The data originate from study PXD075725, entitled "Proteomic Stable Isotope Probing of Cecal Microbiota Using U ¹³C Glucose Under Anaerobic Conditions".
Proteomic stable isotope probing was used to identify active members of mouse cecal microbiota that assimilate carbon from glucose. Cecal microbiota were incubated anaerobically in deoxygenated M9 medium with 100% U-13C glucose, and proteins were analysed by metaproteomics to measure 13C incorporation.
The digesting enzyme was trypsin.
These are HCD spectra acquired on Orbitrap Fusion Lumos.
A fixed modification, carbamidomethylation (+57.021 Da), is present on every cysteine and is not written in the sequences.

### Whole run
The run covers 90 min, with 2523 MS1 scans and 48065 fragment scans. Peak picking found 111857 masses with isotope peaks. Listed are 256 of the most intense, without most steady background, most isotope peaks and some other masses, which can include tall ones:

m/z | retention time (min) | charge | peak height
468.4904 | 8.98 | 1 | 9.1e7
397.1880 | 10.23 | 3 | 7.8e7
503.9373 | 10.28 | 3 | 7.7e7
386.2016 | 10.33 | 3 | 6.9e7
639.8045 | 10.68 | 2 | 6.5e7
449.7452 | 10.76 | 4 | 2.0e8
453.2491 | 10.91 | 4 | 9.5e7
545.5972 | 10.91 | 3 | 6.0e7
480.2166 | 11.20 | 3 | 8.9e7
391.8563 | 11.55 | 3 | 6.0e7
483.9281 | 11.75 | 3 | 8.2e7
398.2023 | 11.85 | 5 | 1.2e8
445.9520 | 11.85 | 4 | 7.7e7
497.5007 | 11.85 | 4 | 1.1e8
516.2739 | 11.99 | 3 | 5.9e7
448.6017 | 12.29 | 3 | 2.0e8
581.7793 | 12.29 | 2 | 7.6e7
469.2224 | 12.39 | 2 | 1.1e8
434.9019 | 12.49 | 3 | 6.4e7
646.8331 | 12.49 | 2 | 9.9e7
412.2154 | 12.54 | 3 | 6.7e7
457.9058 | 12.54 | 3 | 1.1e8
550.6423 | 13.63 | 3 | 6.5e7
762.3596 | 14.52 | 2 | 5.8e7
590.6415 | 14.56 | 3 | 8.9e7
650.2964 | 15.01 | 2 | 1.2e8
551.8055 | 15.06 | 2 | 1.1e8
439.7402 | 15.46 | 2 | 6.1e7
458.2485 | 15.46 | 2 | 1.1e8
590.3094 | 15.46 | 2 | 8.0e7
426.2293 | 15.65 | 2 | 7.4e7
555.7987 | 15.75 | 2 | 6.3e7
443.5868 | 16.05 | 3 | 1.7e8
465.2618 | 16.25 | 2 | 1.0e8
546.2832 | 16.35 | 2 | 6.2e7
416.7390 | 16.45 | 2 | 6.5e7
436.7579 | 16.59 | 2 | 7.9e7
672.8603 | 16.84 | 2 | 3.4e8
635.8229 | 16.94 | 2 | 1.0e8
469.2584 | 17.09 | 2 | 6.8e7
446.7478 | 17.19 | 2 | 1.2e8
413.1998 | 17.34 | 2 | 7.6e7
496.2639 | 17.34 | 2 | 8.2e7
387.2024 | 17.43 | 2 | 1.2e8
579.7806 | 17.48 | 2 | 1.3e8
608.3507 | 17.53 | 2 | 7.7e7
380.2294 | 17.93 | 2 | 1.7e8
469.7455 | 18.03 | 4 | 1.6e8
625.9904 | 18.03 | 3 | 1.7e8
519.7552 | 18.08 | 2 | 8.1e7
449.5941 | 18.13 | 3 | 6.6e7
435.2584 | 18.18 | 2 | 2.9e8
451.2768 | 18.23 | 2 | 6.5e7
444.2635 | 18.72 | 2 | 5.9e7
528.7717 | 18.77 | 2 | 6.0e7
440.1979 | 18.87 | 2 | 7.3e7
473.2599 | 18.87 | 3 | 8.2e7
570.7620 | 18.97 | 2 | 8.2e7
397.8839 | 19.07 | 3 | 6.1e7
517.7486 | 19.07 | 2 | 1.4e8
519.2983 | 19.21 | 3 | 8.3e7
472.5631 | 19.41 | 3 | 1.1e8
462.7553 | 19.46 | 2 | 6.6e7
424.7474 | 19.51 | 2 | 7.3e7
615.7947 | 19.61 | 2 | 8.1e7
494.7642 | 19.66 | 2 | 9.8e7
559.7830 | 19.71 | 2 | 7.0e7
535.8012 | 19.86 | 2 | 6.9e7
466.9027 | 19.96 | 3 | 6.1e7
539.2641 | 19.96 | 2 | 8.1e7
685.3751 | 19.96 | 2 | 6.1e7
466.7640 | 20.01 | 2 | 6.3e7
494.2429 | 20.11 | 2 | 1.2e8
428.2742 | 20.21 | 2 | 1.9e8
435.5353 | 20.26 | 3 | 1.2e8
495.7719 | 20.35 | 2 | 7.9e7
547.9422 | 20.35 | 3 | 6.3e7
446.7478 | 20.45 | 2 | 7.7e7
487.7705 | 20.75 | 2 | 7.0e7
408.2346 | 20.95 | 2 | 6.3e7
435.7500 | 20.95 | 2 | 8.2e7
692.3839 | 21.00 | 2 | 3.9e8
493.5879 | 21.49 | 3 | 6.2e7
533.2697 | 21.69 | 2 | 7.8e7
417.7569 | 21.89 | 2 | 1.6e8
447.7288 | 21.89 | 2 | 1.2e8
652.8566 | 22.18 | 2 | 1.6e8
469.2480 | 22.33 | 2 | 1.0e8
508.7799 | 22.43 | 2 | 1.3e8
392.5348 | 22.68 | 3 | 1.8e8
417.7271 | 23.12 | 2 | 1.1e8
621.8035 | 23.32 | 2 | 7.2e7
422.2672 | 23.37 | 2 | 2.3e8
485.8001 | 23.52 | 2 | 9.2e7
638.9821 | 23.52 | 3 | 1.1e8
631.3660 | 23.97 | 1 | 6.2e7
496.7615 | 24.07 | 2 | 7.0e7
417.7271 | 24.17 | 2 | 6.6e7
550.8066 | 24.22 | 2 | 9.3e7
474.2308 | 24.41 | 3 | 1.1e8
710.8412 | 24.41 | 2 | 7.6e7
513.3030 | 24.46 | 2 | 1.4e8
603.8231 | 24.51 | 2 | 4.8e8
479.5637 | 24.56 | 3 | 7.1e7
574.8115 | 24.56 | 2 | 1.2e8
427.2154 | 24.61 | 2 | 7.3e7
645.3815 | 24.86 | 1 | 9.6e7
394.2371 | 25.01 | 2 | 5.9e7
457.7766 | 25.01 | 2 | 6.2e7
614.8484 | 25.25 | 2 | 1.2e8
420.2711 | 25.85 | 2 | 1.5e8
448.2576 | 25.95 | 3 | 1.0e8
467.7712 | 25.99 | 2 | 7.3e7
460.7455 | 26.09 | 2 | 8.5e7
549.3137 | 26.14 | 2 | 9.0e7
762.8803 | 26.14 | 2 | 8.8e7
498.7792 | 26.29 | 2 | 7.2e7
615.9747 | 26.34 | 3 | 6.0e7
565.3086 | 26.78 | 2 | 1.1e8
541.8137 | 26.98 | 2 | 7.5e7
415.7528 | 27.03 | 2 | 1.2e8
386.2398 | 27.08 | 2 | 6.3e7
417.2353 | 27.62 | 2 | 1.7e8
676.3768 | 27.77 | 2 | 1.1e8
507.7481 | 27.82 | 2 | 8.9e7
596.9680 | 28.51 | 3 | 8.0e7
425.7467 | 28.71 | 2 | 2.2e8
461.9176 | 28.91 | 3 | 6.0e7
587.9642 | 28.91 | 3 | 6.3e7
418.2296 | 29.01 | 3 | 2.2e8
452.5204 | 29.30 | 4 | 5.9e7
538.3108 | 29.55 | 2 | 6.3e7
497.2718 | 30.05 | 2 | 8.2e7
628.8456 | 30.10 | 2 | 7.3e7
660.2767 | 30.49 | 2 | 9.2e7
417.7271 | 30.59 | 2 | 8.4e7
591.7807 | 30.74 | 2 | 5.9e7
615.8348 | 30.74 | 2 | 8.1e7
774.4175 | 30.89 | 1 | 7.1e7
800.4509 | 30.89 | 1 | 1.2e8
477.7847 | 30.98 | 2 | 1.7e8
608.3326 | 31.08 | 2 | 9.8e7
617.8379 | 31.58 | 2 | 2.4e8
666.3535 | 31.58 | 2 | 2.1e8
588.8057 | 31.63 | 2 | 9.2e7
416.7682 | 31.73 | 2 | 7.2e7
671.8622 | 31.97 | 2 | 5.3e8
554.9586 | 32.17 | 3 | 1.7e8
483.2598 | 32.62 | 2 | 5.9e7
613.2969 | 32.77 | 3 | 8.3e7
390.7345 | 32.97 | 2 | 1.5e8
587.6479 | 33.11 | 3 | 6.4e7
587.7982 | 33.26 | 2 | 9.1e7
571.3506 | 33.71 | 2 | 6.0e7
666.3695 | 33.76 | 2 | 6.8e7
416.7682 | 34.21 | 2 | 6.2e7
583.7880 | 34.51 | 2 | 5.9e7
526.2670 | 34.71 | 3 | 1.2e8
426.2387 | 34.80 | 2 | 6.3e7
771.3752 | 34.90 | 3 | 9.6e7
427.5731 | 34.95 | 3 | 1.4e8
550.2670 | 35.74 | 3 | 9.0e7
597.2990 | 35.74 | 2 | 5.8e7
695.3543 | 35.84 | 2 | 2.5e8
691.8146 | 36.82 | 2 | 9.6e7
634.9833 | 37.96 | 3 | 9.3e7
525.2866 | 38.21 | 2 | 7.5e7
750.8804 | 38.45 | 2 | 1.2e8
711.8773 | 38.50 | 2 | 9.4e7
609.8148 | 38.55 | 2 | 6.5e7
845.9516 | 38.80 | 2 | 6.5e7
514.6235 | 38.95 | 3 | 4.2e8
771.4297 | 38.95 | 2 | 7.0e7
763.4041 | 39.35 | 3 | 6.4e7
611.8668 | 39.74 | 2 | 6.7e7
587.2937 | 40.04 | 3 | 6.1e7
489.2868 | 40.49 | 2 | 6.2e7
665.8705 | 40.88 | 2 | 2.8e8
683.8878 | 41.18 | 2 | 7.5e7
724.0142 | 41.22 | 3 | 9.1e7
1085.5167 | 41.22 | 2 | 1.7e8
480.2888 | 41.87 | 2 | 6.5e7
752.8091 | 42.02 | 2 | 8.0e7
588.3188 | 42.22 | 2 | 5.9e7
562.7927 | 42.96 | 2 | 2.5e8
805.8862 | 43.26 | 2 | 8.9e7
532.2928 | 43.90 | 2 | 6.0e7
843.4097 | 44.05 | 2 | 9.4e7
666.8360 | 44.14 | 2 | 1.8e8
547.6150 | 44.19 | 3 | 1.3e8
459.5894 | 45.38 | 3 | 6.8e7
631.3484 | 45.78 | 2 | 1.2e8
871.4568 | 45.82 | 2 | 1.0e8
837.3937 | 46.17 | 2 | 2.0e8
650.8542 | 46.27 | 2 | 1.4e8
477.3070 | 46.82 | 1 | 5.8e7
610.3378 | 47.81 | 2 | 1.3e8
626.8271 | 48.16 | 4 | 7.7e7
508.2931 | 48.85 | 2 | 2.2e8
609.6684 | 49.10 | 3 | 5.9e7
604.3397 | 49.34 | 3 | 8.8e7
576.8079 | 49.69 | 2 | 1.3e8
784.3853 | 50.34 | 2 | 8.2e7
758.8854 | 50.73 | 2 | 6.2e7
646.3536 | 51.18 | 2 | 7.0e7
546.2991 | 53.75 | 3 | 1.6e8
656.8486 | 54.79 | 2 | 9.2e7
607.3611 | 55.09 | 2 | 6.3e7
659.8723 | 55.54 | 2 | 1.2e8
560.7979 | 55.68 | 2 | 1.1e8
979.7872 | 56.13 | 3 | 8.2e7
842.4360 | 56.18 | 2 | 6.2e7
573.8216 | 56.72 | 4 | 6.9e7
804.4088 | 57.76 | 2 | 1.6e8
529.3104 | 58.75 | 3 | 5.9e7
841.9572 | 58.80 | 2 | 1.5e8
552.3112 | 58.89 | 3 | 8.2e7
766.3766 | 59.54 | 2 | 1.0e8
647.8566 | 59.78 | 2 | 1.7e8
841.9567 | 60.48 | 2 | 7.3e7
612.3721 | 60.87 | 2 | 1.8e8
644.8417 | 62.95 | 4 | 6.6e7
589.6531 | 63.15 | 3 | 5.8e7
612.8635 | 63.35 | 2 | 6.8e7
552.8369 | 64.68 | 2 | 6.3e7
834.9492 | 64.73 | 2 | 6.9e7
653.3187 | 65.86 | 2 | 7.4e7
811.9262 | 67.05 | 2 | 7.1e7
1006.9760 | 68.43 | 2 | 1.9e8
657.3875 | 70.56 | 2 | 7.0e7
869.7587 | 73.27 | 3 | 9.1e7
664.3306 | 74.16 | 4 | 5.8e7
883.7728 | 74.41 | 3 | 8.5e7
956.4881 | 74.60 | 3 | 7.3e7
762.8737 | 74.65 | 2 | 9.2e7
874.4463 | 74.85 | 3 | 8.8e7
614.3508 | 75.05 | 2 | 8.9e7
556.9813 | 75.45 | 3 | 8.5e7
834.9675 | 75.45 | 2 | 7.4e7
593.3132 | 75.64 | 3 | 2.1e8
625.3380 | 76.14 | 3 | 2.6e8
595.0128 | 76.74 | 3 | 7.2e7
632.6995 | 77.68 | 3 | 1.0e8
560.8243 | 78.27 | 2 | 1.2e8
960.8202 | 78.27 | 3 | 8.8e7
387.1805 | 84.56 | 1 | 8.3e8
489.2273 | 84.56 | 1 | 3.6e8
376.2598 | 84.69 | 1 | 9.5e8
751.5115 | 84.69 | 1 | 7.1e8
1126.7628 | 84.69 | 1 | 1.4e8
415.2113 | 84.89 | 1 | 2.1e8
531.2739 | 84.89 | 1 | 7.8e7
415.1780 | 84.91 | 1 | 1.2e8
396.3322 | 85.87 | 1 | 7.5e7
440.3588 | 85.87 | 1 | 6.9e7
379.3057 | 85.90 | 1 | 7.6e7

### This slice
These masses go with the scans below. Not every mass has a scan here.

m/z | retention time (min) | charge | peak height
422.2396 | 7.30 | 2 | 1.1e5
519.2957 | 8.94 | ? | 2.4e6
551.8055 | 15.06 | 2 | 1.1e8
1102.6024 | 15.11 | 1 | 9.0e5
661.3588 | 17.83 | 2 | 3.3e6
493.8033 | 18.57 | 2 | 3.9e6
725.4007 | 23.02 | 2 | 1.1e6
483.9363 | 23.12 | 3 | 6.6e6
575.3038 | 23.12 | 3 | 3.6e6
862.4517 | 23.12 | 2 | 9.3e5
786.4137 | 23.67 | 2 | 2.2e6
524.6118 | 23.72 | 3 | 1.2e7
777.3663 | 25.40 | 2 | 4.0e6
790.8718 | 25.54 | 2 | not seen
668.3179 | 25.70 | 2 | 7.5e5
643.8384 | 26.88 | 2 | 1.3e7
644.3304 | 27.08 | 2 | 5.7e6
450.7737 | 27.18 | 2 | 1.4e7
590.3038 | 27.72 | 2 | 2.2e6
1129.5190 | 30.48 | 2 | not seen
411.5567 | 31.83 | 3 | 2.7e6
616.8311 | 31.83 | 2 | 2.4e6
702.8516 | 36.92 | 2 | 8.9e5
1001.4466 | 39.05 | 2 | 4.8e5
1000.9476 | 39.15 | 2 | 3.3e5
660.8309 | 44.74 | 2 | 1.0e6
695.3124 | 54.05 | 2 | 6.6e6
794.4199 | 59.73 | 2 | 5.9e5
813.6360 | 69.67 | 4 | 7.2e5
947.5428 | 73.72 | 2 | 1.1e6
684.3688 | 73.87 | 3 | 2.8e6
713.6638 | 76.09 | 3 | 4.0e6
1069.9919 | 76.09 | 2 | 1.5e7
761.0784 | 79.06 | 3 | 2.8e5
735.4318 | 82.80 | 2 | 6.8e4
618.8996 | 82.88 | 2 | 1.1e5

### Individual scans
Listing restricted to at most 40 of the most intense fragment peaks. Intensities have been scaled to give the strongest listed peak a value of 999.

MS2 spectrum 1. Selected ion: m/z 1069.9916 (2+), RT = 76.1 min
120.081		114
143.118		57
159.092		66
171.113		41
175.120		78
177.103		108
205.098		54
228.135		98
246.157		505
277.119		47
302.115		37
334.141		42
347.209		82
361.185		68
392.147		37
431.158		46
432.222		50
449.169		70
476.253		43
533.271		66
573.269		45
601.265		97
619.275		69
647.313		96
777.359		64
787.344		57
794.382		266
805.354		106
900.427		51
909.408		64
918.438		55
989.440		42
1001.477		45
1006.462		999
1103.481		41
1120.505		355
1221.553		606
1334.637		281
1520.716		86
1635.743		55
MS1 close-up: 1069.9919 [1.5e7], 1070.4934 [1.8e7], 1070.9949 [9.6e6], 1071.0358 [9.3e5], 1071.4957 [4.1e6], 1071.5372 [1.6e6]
Possible identities:
1) GLGFEDWLTNPDFNTADAR [high]
Annotated peaks:
- Imm-F, 120.081
- a2, 143.118
- Imm-W, 159.092
- b2, 171.113
- y1, 175.120
- internal-GF-CO, 177.103
- internal-GF, 205.098
- b3, 228.135
- y2, 246.157
- internal-FE, 277.119
- internal-DW, 302.115
- internal-GFE, 334.141
- y3, 361.185
- internal-FED, 392.147
- internal-EDW, 431.158
- y4, 432.222
- internal-GFED, 449.169
- y5, 533.271
- b6-H2O, 601.265
- b6, 619.275
- y6, 647.313
- y7-NH3, 777.359
- b7-H2O, 787.344
- y7, 794.382
- b7, 805.354
- b8-H2O, 900.427
- y8, 909.408
- b8, 918.438
- y9-NH3, 989.440
- b9-H2O, 1001.477
- y9, 1006.462
- y10-NH3, 1103.481
- y10, 1120.505
- y11, 1221.553
- y12, 1334.637
- y13, 1520.716
- y14, 1635.743

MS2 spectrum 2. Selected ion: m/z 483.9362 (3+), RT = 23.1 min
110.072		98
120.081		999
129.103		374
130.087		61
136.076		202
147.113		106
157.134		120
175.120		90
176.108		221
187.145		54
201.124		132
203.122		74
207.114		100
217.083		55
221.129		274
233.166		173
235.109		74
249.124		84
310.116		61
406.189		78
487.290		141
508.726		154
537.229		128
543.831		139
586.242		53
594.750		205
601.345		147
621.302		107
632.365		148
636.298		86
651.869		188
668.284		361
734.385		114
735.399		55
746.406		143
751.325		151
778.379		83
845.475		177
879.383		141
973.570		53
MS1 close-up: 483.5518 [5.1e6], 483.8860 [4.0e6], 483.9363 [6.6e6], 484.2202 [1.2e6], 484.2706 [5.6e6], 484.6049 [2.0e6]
Possible identities:
1) FTDIKVNPTTSVK [high]
Annotated peaks:
- Imm-F, 120.081
- y1-H2O, 129.103
- y1-NH3, 130.087
- y1, 147.113
- internal-TD, 217.083
- a2, 221.129
- b2, 249.124
- y9++, 487.290
- y10++, 543.831
- y11++, 601.345
- y6, 632.365
- y12++, 651.869
- y7, 746.406
- y8, 845.475
- y9, 973.570

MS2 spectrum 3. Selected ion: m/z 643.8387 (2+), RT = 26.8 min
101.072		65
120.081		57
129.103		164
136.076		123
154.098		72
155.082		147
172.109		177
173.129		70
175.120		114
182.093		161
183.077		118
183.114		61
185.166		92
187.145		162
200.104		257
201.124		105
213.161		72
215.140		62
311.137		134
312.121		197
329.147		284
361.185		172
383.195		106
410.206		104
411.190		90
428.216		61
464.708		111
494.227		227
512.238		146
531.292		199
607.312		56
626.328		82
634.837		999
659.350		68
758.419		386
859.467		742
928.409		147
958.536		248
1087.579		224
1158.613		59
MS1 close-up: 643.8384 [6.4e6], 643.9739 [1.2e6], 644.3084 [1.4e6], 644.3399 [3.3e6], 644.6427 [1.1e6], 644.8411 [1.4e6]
Possible identities:
1) QAEVTINGIGER [high]
Annotated peaks:
- a1, 101.072
- a2, 172.109
- internal-VT-CO, 173.129
- y1, 175.120
- b2-H2O, 182.093
- b2-NH3, 183.077
- internal-VT-H2O, 183.114
- internal-TI-CO, 187.145
- b2, 200.104
- internal-VT, 201.124
- internal-TI, 215.140
- b3-H2O, 311.137
- b3-NH3, 312.121
- b3, 329.147
- y3, 361.185
- b4-H2O, 410.206
- b4-NH3, 411.190
- b4, 428.216
- b5-NH3, 512.238
- y5, 531.292
- parent-H2O++, 634.837
- y7, 758.419
- y8, 859.467
- y9, 958.536
- y10, 1087.579
- y11, 1158.613

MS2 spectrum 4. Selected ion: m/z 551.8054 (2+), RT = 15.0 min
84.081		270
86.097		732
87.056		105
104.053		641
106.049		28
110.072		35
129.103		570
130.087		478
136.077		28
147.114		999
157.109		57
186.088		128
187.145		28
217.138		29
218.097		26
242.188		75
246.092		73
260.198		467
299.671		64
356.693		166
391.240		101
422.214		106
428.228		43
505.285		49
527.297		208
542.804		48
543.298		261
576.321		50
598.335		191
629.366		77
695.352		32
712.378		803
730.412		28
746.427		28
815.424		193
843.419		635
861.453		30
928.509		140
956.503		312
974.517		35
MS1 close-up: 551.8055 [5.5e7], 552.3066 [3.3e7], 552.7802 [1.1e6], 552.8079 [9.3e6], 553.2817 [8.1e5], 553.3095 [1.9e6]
Possible identities:
1) RAEAVANMLK [high]
Annotated peaks:
- Imm-K-NH3, 84.081
- Imm-L/I, 86.097
- Imm-N, 87.056
- Imm-M, 104.053
- y1-H2O, 129.103
- y1-NH3, 130.087
- y1, 147.114
- internal-AN, 186.088
- internal-NM-CO, 218.097
- y2-H2O, 242.188
- internal-NM, 246.092
- y2, 260.198
- b6++, 299.671
- b7++, 356.693
- y3, 391.240
- b8++, 422.214
- b4, 428.228
- y4, 505.285
- b5, 527.297
- parent-H2O++, 542.804
- parent-NH3++, 543.298
- y5, 576.321
- b6, 598.335
- b7-NH3, 695.352
- b7, 712.378
- y7, 746.427
- a8, 815.424
- b8, 843.419
- a9, 928.509
- b9, 956.503

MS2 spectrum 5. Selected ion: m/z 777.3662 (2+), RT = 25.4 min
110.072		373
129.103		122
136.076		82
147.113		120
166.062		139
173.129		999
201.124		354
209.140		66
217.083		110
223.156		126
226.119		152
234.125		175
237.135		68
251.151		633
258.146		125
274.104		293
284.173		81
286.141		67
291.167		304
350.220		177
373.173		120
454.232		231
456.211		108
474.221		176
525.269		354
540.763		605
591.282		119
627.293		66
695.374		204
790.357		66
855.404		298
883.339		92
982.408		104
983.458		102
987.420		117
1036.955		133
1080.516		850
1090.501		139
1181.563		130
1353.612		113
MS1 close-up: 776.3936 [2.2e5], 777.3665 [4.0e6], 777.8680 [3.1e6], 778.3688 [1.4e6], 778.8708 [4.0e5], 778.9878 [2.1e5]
Possible identities:
1) SLGDTPQCGIAYGSK [high]
Annotated peaks:
- y1-H2O, 129.103
- Imm-Y, 136.076
- y1, 147.113
- a2, 173.129
- b2, 201.124
- internal-DT, 217.083
- internal-PQ, 226.119
- b3, 258.146
- internal-GDT, 274.104
- internal-LGD, 286.141
- y3, 291.167
- b4, 373.173
- y4, 454.232
- b5-H2O, 456.211
- b5, 474.221
- y5, 525.269
- y10++, 540.763
- y11++, 591.282
- internal-PQCGIA, 627.293
- y7, 695.374
- y8, 855.404
- y9, 983.458
- y10, 1080.516
- y11, 1181.563
- y13, 1353.612

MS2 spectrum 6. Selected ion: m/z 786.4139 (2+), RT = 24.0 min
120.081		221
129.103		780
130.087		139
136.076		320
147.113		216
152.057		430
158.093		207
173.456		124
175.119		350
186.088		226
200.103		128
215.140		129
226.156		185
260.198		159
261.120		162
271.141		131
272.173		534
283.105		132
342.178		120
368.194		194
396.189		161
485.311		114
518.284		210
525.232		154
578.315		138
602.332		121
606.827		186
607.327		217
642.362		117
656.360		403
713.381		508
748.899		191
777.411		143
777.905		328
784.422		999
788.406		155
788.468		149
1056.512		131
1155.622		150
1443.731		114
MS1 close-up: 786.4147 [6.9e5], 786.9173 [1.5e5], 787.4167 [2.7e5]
Possible identities:
1) KPGMTREELIGVNAG [high]
Annotated peaks:
- b2, 226.156
- y3, 261.120
- internal-GVN, 271.141
- y4-H2O, 342.178
- b10++, 578.315
- b11++, 606.827
- b11++ iso1, 607.327
- b12++, 656.360
- b13++, 713.381
- b14++, 748.899
- parent-H2O++, 777.411
- parent-NH3++, 777.905
- b10, 1155.622
- y14, 1443.731

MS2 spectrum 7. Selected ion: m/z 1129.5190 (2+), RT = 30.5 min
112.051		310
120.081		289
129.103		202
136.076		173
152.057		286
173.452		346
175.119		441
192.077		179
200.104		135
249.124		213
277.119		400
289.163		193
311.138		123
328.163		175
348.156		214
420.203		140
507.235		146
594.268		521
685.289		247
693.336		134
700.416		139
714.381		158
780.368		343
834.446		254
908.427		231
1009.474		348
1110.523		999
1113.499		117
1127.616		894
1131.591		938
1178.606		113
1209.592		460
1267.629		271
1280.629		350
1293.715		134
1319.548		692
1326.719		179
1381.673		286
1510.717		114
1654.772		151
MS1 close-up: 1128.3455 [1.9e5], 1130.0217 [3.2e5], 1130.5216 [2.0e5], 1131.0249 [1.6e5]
Possible identities:
1) FEAQQGSETAVTTQSVSSMNR [high]
Annotated peaks:
- Imm-F, 120.081
- y1, 175.119
- internal-AQ, 200.104
- a2, 249.124
- b2, 277.119
- y2, 289.163
- internal-AQQ, 328.163
- b3, 348.156
- y3, 420.203
- y4, 507.235
- y5, 594.268
- y6, 693.336
- y7, 780.368
- y8, 908.427
- y9, 1009.474
- y10, 1110.523
- y11, 1209.592
- y12, 1280.629
- y13, 1381.673
- y14, 1510.717
- y16, 1654.772

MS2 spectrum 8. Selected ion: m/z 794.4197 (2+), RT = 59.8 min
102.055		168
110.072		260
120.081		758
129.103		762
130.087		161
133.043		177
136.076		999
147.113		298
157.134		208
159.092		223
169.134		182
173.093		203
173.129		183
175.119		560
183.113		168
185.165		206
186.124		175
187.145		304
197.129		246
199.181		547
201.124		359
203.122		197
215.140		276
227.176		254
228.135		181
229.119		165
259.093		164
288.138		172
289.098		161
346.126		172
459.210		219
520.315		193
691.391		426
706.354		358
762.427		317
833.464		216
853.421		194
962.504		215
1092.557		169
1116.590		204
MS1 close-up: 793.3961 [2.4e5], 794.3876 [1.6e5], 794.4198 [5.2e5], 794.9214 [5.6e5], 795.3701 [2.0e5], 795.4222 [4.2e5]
Possible identities: none found

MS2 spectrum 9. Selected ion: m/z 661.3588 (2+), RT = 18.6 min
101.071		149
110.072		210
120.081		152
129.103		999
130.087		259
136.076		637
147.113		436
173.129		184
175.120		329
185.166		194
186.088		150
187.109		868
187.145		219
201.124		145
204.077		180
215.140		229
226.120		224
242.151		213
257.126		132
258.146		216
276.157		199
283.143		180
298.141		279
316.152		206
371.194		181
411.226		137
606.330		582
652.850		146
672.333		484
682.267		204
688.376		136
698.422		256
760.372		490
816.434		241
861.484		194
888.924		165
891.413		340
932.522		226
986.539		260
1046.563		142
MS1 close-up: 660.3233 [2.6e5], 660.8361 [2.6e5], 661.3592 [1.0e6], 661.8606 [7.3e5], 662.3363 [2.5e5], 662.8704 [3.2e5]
Possible identities:
1) RVEITVYANEK [high]
Annotated peaks:
- y1-H2O, 129.103
- y1-NH3, 130.087
- Imm-Y, 136.076
- y1, 147.113
- y2-H2O, 258.146
- y2, 276.157
- parent-NH3++, 652.850
- b6, 698.422
- b7, 861.484
- b8, 932.522
- b9, 1046.563

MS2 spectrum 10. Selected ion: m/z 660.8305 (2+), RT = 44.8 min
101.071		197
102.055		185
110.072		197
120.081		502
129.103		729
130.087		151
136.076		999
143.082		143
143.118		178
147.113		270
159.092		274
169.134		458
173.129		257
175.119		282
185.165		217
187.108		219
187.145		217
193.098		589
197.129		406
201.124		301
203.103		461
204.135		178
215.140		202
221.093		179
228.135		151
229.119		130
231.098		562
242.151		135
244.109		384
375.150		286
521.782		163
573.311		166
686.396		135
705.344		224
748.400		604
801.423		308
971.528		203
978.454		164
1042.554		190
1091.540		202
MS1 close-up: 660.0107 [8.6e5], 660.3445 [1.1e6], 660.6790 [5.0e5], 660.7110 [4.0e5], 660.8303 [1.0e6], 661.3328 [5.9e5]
Possible identities:
1) GYEGIDINLNGR [high]
Annotated peaks:
- Imm-E, 102.055
- Imm-Y, 136.076
- y1, 175.119
- a2, 193.098
- b2, 221.093
- y5, 573.311
- y6, 686.396
- y7, 801.423
- y9, 971.528

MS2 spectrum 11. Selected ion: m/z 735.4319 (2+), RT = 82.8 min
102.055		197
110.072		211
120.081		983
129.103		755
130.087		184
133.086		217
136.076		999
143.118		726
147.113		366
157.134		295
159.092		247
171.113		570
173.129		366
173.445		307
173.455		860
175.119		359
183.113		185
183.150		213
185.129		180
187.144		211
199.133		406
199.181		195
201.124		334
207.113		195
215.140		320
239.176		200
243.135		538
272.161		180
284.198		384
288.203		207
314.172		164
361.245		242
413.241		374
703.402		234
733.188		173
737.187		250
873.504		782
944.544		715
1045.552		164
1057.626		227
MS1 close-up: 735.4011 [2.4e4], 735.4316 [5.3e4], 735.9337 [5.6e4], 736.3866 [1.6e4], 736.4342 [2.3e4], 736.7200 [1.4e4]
Possible identities:
1) AVLELAGINDILTK [high]
Annotated peaks:
- Imm-E, 102.055
- y1-H2O, 129.103
- y1-NH3, 130.087
- a2, 143.118
- y1, 147.113
- b2, 171.113
- b3, 284.198
- internal-ELA, 314.172
- y3, 361.245
- b4, 413.241
- y6, 703.402
- y8, 873.504
- y9, 944.544
- y10, 1057.626

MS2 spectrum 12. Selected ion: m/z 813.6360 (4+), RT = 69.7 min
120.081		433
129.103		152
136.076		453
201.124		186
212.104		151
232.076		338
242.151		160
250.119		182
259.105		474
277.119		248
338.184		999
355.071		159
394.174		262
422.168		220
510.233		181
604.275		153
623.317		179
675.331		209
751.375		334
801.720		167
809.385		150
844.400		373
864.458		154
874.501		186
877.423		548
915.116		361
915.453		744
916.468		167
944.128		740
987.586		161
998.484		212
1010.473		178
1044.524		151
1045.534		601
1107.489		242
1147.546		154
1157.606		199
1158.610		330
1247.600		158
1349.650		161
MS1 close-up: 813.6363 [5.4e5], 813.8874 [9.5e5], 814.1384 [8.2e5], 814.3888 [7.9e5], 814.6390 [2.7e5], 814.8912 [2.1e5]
Possible identities:
1) SGNYSLVEEYINNRDEKDNFIQIGDYR [fairly high]
Annotated peaks:
- Imm-F, 120.081
- Imm-Y, 136.076
- internal-SL, 201.124
- internal-IQ, 242.151
- b3, 259.105
- y2, 338.184
- a4, 394.174
- b4, 422.168
- y4, 510.233
- b6-H2O, 604.275
- y5, 623.317
- y6, 751.375
- parent-NH3++++, 809.385
- y20+++, 844.400
- y7, 864.458
- y21+++, 877.423
- y22+++, 915.116
- y22+++ iso1, 915.453
- y23+++, 944.128
- y24+++, 998.484

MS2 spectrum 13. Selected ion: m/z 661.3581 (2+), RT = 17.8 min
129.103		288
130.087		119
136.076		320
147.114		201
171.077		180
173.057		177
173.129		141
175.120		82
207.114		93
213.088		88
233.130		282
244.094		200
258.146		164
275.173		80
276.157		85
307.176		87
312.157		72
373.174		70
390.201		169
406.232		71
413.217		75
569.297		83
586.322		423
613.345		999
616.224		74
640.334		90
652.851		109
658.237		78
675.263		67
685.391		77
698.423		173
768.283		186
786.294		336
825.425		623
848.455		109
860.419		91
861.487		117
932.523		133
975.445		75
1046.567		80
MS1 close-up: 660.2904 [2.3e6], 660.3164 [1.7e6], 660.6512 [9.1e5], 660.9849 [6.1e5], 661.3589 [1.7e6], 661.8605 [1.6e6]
Same precursor as scan 9. Recurring here: scan 9's b6, b7, b8, b9, y1 and y2.
Possible identities:
1) RVEITVYANEK [high]
Annotated peaks:
- y1-H2O, 129.103
- y1-NH3, 130.087
- Imm-Y, 136.076
- y1, 147.114
- y2-H2O, 258.146
- y2, 276.157
- y3-NH3, 373.174
- y3, 390.201
- parent-NH3++, 652.851
- b6, 698.423
- b7, 861.487
- b8, 932.523
- b9, 1046.567

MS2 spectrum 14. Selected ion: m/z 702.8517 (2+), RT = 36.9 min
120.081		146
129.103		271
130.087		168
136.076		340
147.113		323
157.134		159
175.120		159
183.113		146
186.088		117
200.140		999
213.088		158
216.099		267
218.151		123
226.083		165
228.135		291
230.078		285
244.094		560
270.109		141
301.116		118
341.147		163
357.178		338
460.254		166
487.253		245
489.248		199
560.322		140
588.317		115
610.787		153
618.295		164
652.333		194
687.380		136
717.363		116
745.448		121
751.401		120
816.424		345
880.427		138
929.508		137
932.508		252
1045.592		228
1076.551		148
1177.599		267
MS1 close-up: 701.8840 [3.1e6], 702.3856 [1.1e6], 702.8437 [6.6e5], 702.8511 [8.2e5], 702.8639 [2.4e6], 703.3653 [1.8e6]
Possible identities:
1) ATSDTIENLGIDR [fairly high]
Annotated peaks:
- y1, 175.120
- y4, 460.254
- y6, 687.380
- y7, 816.424
- y8, 929.508

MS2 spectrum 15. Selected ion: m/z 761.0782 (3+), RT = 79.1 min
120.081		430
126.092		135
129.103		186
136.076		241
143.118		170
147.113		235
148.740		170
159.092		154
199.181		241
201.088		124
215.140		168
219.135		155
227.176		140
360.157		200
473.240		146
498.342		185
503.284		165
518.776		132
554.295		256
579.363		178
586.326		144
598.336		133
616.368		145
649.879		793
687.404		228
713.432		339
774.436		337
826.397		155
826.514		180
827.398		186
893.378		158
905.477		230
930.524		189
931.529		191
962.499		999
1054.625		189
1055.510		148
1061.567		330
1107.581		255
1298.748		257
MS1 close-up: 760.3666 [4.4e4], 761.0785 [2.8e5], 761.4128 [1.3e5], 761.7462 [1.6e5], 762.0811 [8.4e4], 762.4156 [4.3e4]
Possible identities:
1) AVANVNGPIAEALVGMSALDQIK [fairly high]
Annotated peaks:
- y1-H2O, 129.103
- a2, 143.118
- y1, 147.113
- y9-NH3++, 473.240
- y4, 503.284
- y5, 616.368
- y6, 687.404
- y7, 774.436
- y8, 905.477
- y9, 962.499
- y10, 1061.567
- b12, 1107.581

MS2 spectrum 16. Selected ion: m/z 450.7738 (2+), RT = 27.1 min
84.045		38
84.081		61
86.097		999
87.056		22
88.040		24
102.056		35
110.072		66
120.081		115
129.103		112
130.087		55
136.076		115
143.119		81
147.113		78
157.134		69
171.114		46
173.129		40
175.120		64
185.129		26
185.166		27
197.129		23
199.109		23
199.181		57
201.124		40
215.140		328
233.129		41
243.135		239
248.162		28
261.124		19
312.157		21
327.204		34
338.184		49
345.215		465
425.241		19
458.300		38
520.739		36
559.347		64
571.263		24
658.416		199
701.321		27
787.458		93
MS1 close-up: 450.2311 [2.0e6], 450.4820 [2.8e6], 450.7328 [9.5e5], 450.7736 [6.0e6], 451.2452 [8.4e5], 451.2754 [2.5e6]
Possible identities: no confident match

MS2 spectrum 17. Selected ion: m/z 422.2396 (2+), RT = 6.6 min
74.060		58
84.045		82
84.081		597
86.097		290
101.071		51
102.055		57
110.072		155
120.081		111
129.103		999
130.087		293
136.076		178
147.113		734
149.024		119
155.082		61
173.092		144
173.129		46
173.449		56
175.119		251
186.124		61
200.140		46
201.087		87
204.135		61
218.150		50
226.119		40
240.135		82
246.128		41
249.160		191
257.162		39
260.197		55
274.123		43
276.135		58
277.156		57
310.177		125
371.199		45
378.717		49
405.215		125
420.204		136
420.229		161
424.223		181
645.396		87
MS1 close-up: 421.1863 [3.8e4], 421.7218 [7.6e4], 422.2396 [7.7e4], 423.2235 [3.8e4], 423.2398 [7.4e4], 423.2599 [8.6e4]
Possible identities: no reliable match

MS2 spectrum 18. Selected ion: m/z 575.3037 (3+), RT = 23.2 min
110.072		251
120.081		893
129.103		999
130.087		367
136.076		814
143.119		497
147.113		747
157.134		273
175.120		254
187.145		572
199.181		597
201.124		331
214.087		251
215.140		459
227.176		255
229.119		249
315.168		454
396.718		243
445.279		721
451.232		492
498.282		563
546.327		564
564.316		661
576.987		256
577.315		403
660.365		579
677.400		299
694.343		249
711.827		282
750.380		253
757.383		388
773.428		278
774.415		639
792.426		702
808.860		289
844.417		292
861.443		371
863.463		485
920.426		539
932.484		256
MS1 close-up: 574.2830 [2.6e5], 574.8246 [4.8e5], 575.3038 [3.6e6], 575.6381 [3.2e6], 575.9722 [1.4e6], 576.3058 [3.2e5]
Possible identities:
1) LAHEILDAANNTGASVK [low]
Annotated peaks:
- Imm-H, 110.072
- y1-H2O, 129.103
- y1-NH3, 130.087
- y1, 147.113
- a2, 157.134
- internal-GASV, 315.168
- b7++, 396.718
- b4, 451.232
- b5, 564.316
- b6, 677.400
- b7-H2O, 774.415
- b7, 792.426
- y9-NH3, 844.417
- y9, 861.443
- b8, 863.463
- y10, 932.484

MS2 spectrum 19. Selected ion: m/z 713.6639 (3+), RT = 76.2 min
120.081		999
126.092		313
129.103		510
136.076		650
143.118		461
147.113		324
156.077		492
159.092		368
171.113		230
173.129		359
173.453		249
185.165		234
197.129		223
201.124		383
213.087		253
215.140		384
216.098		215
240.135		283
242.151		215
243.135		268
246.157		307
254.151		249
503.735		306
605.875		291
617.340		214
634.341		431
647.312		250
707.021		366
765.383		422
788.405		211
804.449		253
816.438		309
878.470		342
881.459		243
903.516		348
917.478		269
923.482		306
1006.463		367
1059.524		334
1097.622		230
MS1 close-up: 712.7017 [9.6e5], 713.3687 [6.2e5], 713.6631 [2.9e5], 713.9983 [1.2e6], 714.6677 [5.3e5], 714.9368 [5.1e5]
Same neutral mass as scan 1, in a different charge state and at about the same time. Recurring here: that scan's b2, y2, y6 and y9.
Possible identities:
1) GLGFEDWLTNPDFNTADAR [low]
Annotated peaks:
- Imm-F, 120.081
- a2, 143.118
- Imm-W, 159.092
- b2, 171.113
- y2, 246.157
- y9++, 503.735
- y6, 647.312
- y9, 1006.463

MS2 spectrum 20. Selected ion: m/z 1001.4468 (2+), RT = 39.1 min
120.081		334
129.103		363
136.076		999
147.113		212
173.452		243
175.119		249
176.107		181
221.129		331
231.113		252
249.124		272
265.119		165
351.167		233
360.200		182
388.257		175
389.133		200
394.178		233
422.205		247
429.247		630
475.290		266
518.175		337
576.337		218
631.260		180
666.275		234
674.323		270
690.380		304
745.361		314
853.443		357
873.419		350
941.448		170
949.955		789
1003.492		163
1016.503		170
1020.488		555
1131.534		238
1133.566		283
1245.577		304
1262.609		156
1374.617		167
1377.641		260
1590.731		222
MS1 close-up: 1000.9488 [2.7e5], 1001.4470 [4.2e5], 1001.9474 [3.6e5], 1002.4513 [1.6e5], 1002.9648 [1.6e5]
Possible identities:
1) FTYTNENDYYNTSGAIK selected as M+1 [high]
Annotated peaks:
- Imm-F, 120.081
- y1-H2O, 129.103
- Imm-Y, 136.076
- y1, 147.113
- a2, 221.129
- b2-H2O, 231.113
- b2, 249.124
- internal-TY, 265.119
- y4, 388.257
- b3-H2O, 394.178
- y5, 475.290
- y6, 576.337
- y7, 690.380
- y8, 853.443
- y9, 1016.503
- y10, 1131.534
- y11, 1245.577
- y12, 1374.617

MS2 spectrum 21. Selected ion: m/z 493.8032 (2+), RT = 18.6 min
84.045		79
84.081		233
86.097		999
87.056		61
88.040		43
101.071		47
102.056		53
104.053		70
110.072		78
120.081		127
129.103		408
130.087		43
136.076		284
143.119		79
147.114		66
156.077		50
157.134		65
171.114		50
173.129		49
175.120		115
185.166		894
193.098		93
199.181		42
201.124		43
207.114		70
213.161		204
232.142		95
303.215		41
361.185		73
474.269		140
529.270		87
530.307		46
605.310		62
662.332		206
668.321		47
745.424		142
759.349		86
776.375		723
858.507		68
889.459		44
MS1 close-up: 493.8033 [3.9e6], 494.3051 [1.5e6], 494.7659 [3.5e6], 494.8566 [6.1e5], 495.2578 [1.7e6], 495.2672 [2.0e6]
Possible identities:
1) KLSEALGLR [fairly high]
Annotated peaks:
- Imm-E-H2O, 84.045
- Imm-K-NH3, 84.081
- Imm-L/I, 86.097
- Imm-E, 102.056
- y1, 175.120
- y7, 745.424
- y8, 858.507
Looks chimeric with: VINGMIEGR, 2+, precursor 494.77. Ions: b2 213.161, y2 232.142, y3 361.185, y4 474.269, y5 605.310, y6 662.332, y7 776.375, y8 889.459

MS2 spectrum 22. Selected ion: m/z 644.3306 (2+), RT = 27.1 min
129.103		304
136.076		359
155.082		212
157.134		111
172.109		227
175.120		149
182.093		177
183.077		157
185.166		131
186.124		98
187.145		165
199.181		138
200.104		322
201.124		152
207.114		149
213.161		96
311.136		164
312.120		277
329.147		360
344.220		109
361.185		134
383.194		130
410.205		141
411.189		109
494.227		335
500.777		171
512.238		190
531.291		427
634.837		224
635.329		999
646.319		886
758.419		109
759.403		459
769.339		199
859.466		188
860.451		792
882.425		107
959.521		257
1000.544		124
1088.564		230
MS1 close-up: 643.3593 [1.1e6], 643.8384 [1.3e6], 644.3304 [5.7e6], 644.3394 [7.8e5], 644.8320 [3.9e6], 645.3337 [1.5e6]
Against scan 3, the neutral mass is about 0.98 Da heavier. Recurring here: that scan's b2, b3, y1, y3 and y5. Shifted by that mass: scan 3's y7 to 759.403, y8 to 860.451, y9 to 959.521, y10 to 1088.564.
Possible identities:
1) QAEVTIN[Deamidated]GIGER [high]
Annotated peaks:
- a2, 172.109
- y1, 175.120
- b2-H2O, 182.093
- b2-NH3, 183.077
- b2, 200.104
- internal-VT, 201.124
- b3-H2O, 311.136
- b3-NH3, 312.120
- b3, 329.147
- y3, 361.185
- b4-H2O, 410.205
- b4-NH3, 411.189
- b5-NH3, 512.238
- y5, 531.291
- parent-H2O++, 635.329
- y6, 646.319
- y7, 759.403
- y8, 860.451
- y9, 959.521
- y10, 1088.564

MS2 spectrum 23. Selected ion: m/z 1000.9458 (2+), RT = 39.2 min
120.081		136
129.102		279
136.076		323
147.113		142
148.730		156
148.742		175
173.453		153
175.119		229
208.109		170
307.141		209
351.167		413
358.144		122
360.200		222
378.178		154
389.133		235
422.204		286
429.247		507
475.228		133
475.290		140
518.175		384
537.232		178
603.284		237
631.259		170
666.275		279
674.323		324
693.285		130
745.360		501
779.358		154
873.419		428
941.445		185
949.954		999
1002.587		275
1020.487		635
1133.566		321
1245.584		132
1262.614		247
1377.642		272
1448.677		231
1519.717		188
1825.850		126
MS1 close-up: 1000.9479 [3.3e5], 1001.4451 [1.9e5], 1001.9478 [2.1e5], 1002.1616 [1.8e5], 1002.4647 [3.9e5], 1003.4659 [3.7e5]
Possible identities:
1) FTYTNENDYYNTSGAIK [low]
Annotated peaks:
- Imm-F, 120.081
- y1-H2O, 129.102
- Imm-Y, 136.076
- y1, 147.113
- y5, 475.290
- y11, 1245.584

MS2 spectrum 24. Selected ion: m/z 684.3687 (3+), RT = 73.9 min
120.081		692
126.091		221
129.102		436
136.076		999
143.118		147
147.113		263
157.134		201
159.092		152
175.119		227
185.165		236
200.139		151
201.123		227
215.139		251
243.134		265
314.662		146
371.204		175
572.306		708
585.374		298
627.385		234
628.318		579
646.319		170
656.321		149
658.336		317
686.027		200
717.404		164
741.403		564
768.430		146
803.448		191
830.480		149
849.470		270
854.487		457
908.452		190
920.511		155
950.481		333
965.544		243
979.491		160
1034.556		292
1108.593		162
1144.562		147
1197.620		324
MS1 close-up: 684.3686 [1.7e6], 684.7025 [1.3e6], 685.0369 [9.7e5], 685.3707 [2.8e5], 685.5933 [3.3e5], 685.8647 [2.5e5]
Possible identities:
1) RGTAQNILYNAFDIVEVK [fairly high]
Annotated peaks:
- Imm-F, 120.081
- y1-H2O, 129.102
- Imm-Y, 136.076
- y1, 147.113
- b6++, 314.662
- b7++, 371.204
- b6, 628.318
- b7, 741.403
- y7, 849.470
- b8, 854.487
- y8, 920.511
- y9, 1034.556
- y10, 1197.620

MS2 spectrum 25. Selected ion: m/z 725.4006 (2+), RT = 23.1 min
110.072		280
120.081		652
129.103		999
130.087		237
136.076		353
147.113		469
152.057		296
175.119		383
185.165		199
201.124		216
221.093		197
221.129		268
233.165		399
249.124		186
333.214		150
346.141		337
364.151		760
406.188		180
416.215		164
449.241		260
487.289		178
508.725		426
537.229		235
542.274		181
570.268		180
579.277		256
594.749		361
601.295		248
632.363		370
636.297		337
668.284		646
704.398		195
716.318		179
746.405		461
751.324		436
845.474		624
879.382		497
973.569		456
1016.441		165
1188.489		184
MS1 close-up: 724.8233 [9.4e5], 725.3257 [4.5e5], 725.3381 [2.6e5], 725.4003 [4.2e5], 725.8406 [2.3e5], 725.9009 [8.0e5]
The same neutral mass as scan 2, at another charge and at about the same time. The peaks in common include scan 2's b2, y1, y6, y7, y8, y9 and y9++.
Possible identities:
1) FTDIKVNPTTSVK [high]
Annotated peaks:
- Imm-F, 120.081
- y1-H2O, 129.103
- y1-NH3, 130.087
- y1, 147.113
- a2, 221.129
- b2, 249.124
- y3, 333.214
- b3-H2O, 346.141
- b3, 364.151
- y9++, 487.289
- y6, 632.363
- b6, 704.398
- y7, 746.405
- y8, 845.474
- y9, 973.569

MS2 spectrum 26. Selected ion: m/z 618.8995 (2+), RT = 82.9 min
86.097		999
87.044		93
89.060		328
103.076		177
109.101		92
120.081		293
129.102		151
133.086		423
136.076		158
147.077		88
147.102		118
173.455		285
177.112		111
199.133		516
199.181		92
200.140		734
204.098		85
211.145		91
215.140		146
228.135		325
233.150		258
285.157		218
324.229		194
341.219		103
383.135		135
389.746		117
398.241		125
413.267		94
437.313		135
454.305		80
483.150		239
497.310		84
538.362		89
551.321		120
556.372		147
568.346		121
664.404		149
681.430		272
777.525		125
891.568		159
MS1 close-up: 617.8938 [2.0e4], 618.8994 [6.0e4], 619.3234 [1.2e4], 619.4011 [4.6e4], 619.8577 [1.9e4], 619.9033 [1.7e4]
Possible identities:
1) NIGLVALPLLLT [high]
Annotated peaks:
- Imm-L/I, 86.097
- a2, 200.140
- internal-LP, 211.145
- y2-H2O, 215.140
- b2, 228.135
- y2, 233.150
- b3, 285.157
- internal-LPL, 324.229
- internal-GLVA, 341.219
- b4, 398.241
- internal-LPLL, 437.313
- b5, 497.310
- y5-H2O, 538.362
- b6-NH3, 551.321
- y5, 556.372
- b6, 568.346
- b7-NH3, 664.404
- b7, 681.430
- b9, 891.568

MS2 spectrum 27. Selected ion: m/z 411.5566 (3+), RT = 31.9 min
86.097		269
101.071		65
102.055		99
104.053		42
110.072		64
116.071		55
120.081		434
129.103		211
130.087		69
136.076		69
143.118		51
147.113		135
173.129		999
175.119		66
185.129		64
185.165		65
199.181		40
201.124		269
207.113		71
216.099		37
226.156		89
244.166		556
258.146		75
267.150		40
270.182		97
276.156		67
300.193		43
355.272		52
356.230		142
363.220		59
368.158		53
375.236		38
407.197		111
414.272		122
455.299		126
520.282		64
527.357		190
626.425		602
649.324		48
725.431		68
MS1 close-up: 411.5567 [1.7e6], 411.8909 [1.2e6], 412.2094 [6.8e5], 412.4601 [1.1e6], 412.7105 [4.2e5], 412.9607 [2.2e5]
Possible identities:
1) KGIGVEELMEK [high]
Annotated peaks:
- Imm-L/I, 86.097
- Imm-E, 102.055
- Imm-M, 104.053
- y1-H2O, 129.103
- y1-NH3, 130.087
- y1, 147.113
- y2-H2O, 258.146
- y2, 276.156
- b4, 356.230
- y3, 407.197
- b5, 455.299
- y4, 520.282
- y5, 649.324

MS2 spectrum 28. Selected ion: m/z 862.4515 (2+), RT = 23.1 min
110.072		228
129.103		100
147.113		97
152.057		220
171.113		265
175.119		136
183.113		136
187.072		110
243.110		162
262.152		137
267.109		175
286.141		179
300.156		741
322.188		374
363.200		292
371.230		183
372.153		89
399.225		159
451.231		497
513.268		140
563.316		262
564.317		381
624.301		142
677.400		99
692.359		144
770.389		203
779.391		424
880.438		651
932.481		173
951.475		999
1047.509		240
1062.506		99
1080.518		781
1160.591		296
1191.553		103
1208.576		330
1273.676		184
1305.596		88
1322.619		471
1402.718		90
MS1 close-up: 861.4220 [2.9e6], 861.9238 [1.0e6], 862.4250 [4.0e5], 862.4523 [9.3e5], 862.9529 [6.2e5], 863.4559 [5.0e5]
Possible identities:
1) LAHEILDAANNTGASVK [low]
Annotated peaks:
- Imm-H, 110.072
- y1-H2O, 129.103
- y1, 147.113
- internal-LDA, 300.156
- b3, 322.188
- internal-DAAN, 372.153
- b4, 451.231
- b5, 564.317
- b6, 677.400
- y15++, 770.389
- y10, 932.481
- y11, 1047.509
- y12, 1160.591
- y13, 1273.676
- y14, 1402.718

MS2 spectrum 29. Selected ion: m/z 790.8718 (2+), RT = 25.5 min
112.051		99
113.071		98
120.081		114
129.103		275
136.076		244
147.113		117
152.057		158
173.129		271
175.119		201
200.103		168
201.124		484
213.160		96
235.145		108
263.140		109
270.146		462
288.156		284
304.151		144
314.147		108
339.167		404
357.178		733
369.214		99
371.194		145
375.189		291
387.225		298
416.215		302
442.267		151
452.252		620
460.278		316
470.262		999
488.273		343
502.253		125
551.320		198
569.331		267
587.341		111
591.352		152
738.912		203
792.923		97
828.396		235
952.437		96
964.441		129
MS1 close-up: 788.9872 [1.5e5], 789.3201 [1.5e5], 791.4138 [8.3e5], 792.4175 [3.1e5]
Possible identities:
1) AQNMALNSYATPDGK [fairly high]
Annotated peaks:
- y1-H2O, 129.103
- Imm-Y, 136.076
- y1, 147.113
- b2, 200.103
- b3, 314.147
- y4, 416.215
- y9, 952.437

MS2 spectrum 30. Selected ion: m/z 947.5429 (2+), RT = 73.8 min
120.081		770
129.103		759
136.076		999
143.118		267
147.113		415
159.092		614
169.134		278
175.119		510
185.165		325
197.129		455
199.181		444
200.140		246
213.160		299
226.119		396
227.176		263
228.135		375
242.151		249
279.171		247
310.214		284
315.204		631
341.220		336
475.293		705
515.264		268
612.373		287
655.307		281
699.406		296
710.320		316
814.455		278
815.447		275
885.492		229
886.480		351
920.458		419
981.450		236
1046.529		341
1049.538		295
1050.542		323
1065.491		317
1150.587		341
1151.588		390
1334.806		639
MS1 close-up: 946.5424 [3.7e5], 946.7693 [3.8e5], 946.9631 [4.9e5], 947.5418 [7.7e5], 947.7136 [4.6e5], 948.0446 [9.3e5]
Possible identities:
1) GIANGFPAAAVLISPSIPAK [fairly high]
Annotated peaks:
- Imm-F, 120.081
- y1-H2O, 129.103
- a2, 143.118
- y1, 147.113
- y2-H2O, 200.140
- b3, 242.151
- y3, 315.204
- y6, 612.373
- y7, 699.406
- y14, 1334.806

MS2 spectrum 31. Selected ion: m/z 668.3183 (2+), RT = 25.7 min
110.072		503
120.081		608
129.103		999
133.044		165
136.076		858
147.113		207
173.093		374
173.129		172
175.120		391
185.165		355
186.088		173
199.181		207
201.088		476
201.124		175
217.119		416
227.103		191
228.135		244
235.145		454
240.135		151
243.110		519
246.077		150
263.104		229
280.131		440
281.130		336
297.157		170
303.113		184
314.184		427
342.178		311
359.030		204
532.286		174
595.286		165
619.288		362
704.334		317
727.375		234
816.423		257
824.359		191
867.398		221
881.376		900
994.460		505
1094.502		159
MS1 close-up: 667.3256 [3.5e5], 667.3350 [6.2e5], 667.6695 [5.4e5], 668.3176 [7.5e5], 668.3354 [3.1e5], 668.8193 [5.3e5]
Possible identities:
1) AGNVIGGGDFASDR [fairly high]
Annotated peaks:
- Imm-F, 120.081
- y1, 175.120
- internal-IGG, 228.135
- b3, 243.110
- a4, 314.184
- b4, 342.178
- y5, 595.286
- y8, 824.359
- y9, 881.376
- y10, 994.460

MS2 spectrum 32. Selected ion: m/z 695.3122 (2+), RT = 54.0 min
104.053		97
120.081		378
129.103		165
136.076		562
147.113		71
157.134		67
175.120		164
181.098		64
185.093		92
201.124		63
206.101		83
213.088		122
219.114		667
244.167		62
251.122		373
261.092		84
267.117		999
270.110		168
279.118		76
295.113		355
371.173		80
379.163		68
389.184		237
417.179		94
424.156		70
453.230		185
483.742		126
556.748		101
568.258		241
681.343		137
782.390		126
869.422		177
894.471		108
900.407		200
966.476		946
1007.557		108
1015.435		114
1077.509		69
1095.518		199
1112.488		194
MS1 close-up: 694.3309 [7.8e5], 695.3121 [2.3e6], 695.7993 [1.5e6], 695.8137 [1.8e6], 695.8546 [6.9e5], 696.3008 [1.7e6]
Possible identities:
1) YMEPSTIDMFR [high]
Annotated peaks:
- Imm-M, 104.053
- Imm-F, 120.081
- Imm-Y, 136.076
- y1, 175.120
- internal-PS, 185.093
- internal-MF-CO, 251.122
- internal-ME, 261.092
- a2, 267.117
- internal-MF, 279.118
- b2, 295.113
- b3, 424.156
- y3, 453.230
- y8++, 483.742
- y4, 568.258
- y5, 681.343
- y6, 782.390
- y7, 869.422
- y8, 966.476
- y9-H2O, 1077.509
- y9, 1095.518

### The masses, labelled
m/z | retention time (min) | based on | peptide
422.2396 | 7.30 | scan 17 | not assigned
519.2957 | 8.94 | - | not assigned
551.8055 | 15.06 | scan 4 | RAEAVANMLK
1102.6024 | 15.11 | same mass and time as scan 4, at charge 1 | RAEAVANMLK
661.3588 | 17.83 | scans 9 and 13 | RVEITVYANEK
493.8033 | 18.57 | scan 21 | KLSEALGLR
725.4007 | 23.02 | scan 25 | FTDIKVNPTTSVK
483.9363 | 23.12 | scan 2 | FTDIKVNPTTSVK
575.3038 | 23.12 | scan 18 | LAHEILDAANNTGASVK (only a guess)
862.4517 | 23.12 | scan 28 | LAHEILDAANNTGASVK (only a guess)
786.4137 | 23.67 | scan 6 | KPGMTREELIGVNAG
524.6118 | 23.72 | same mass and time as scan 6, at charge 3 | KPGMTREELIGVNAG
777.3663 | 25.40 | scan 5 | SLGDTPQCGIAYGSK
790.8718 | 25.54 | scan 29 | AQNMALNSYATPDGK
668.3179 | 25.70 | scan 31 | AGNVIGGGDFASDR
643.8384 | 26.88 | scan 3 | QAEVTINGIGER
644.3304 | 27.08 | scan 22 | QAEVTIN[Deamidated]GIGER
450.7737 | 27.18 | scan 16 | not assigned
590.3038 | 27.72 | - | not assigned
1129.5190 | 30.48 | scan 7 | FEAQQGSETAVTTQSVSSMNR
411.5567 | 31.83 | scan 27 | KGIGVEELMEK
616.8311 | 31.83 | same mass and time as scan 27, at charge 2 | KGIGVEELMEK
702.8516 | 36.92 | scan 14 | ATSDTIENLGIDR
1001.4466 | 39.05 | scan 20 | FTYTNENDYYNTSGAIK selected as M+1
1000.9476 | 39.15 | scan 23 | FTYTNENDYYNTSGAIK (uncertain)
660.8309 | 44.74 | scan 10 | GYEGIDINLNGR
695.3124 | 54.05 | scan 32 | YMEPSTIDMFR
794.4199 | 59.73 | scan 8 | not assigned
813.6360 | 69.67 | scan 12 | SGNYSLVEEYINNRDEKDNFIQIGDYR
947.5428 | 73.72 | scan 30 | GIANGFPAAAVLISPSIPAK
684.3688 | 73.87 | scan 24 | RGTAQNILYNAFDIVEVK
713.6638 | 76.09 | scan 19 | GLGFEDWLTNPDFNTADAR (uncertain)
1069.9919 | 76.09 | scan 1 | GLGFEDWLTNPDFNTADAR
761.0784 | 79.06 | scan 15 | AVANVNGPIAEALVGMSALDQIK
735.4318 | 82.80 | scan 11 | AVLELAGINDILTK
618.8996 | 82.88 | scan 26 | NIGLVALPLLLT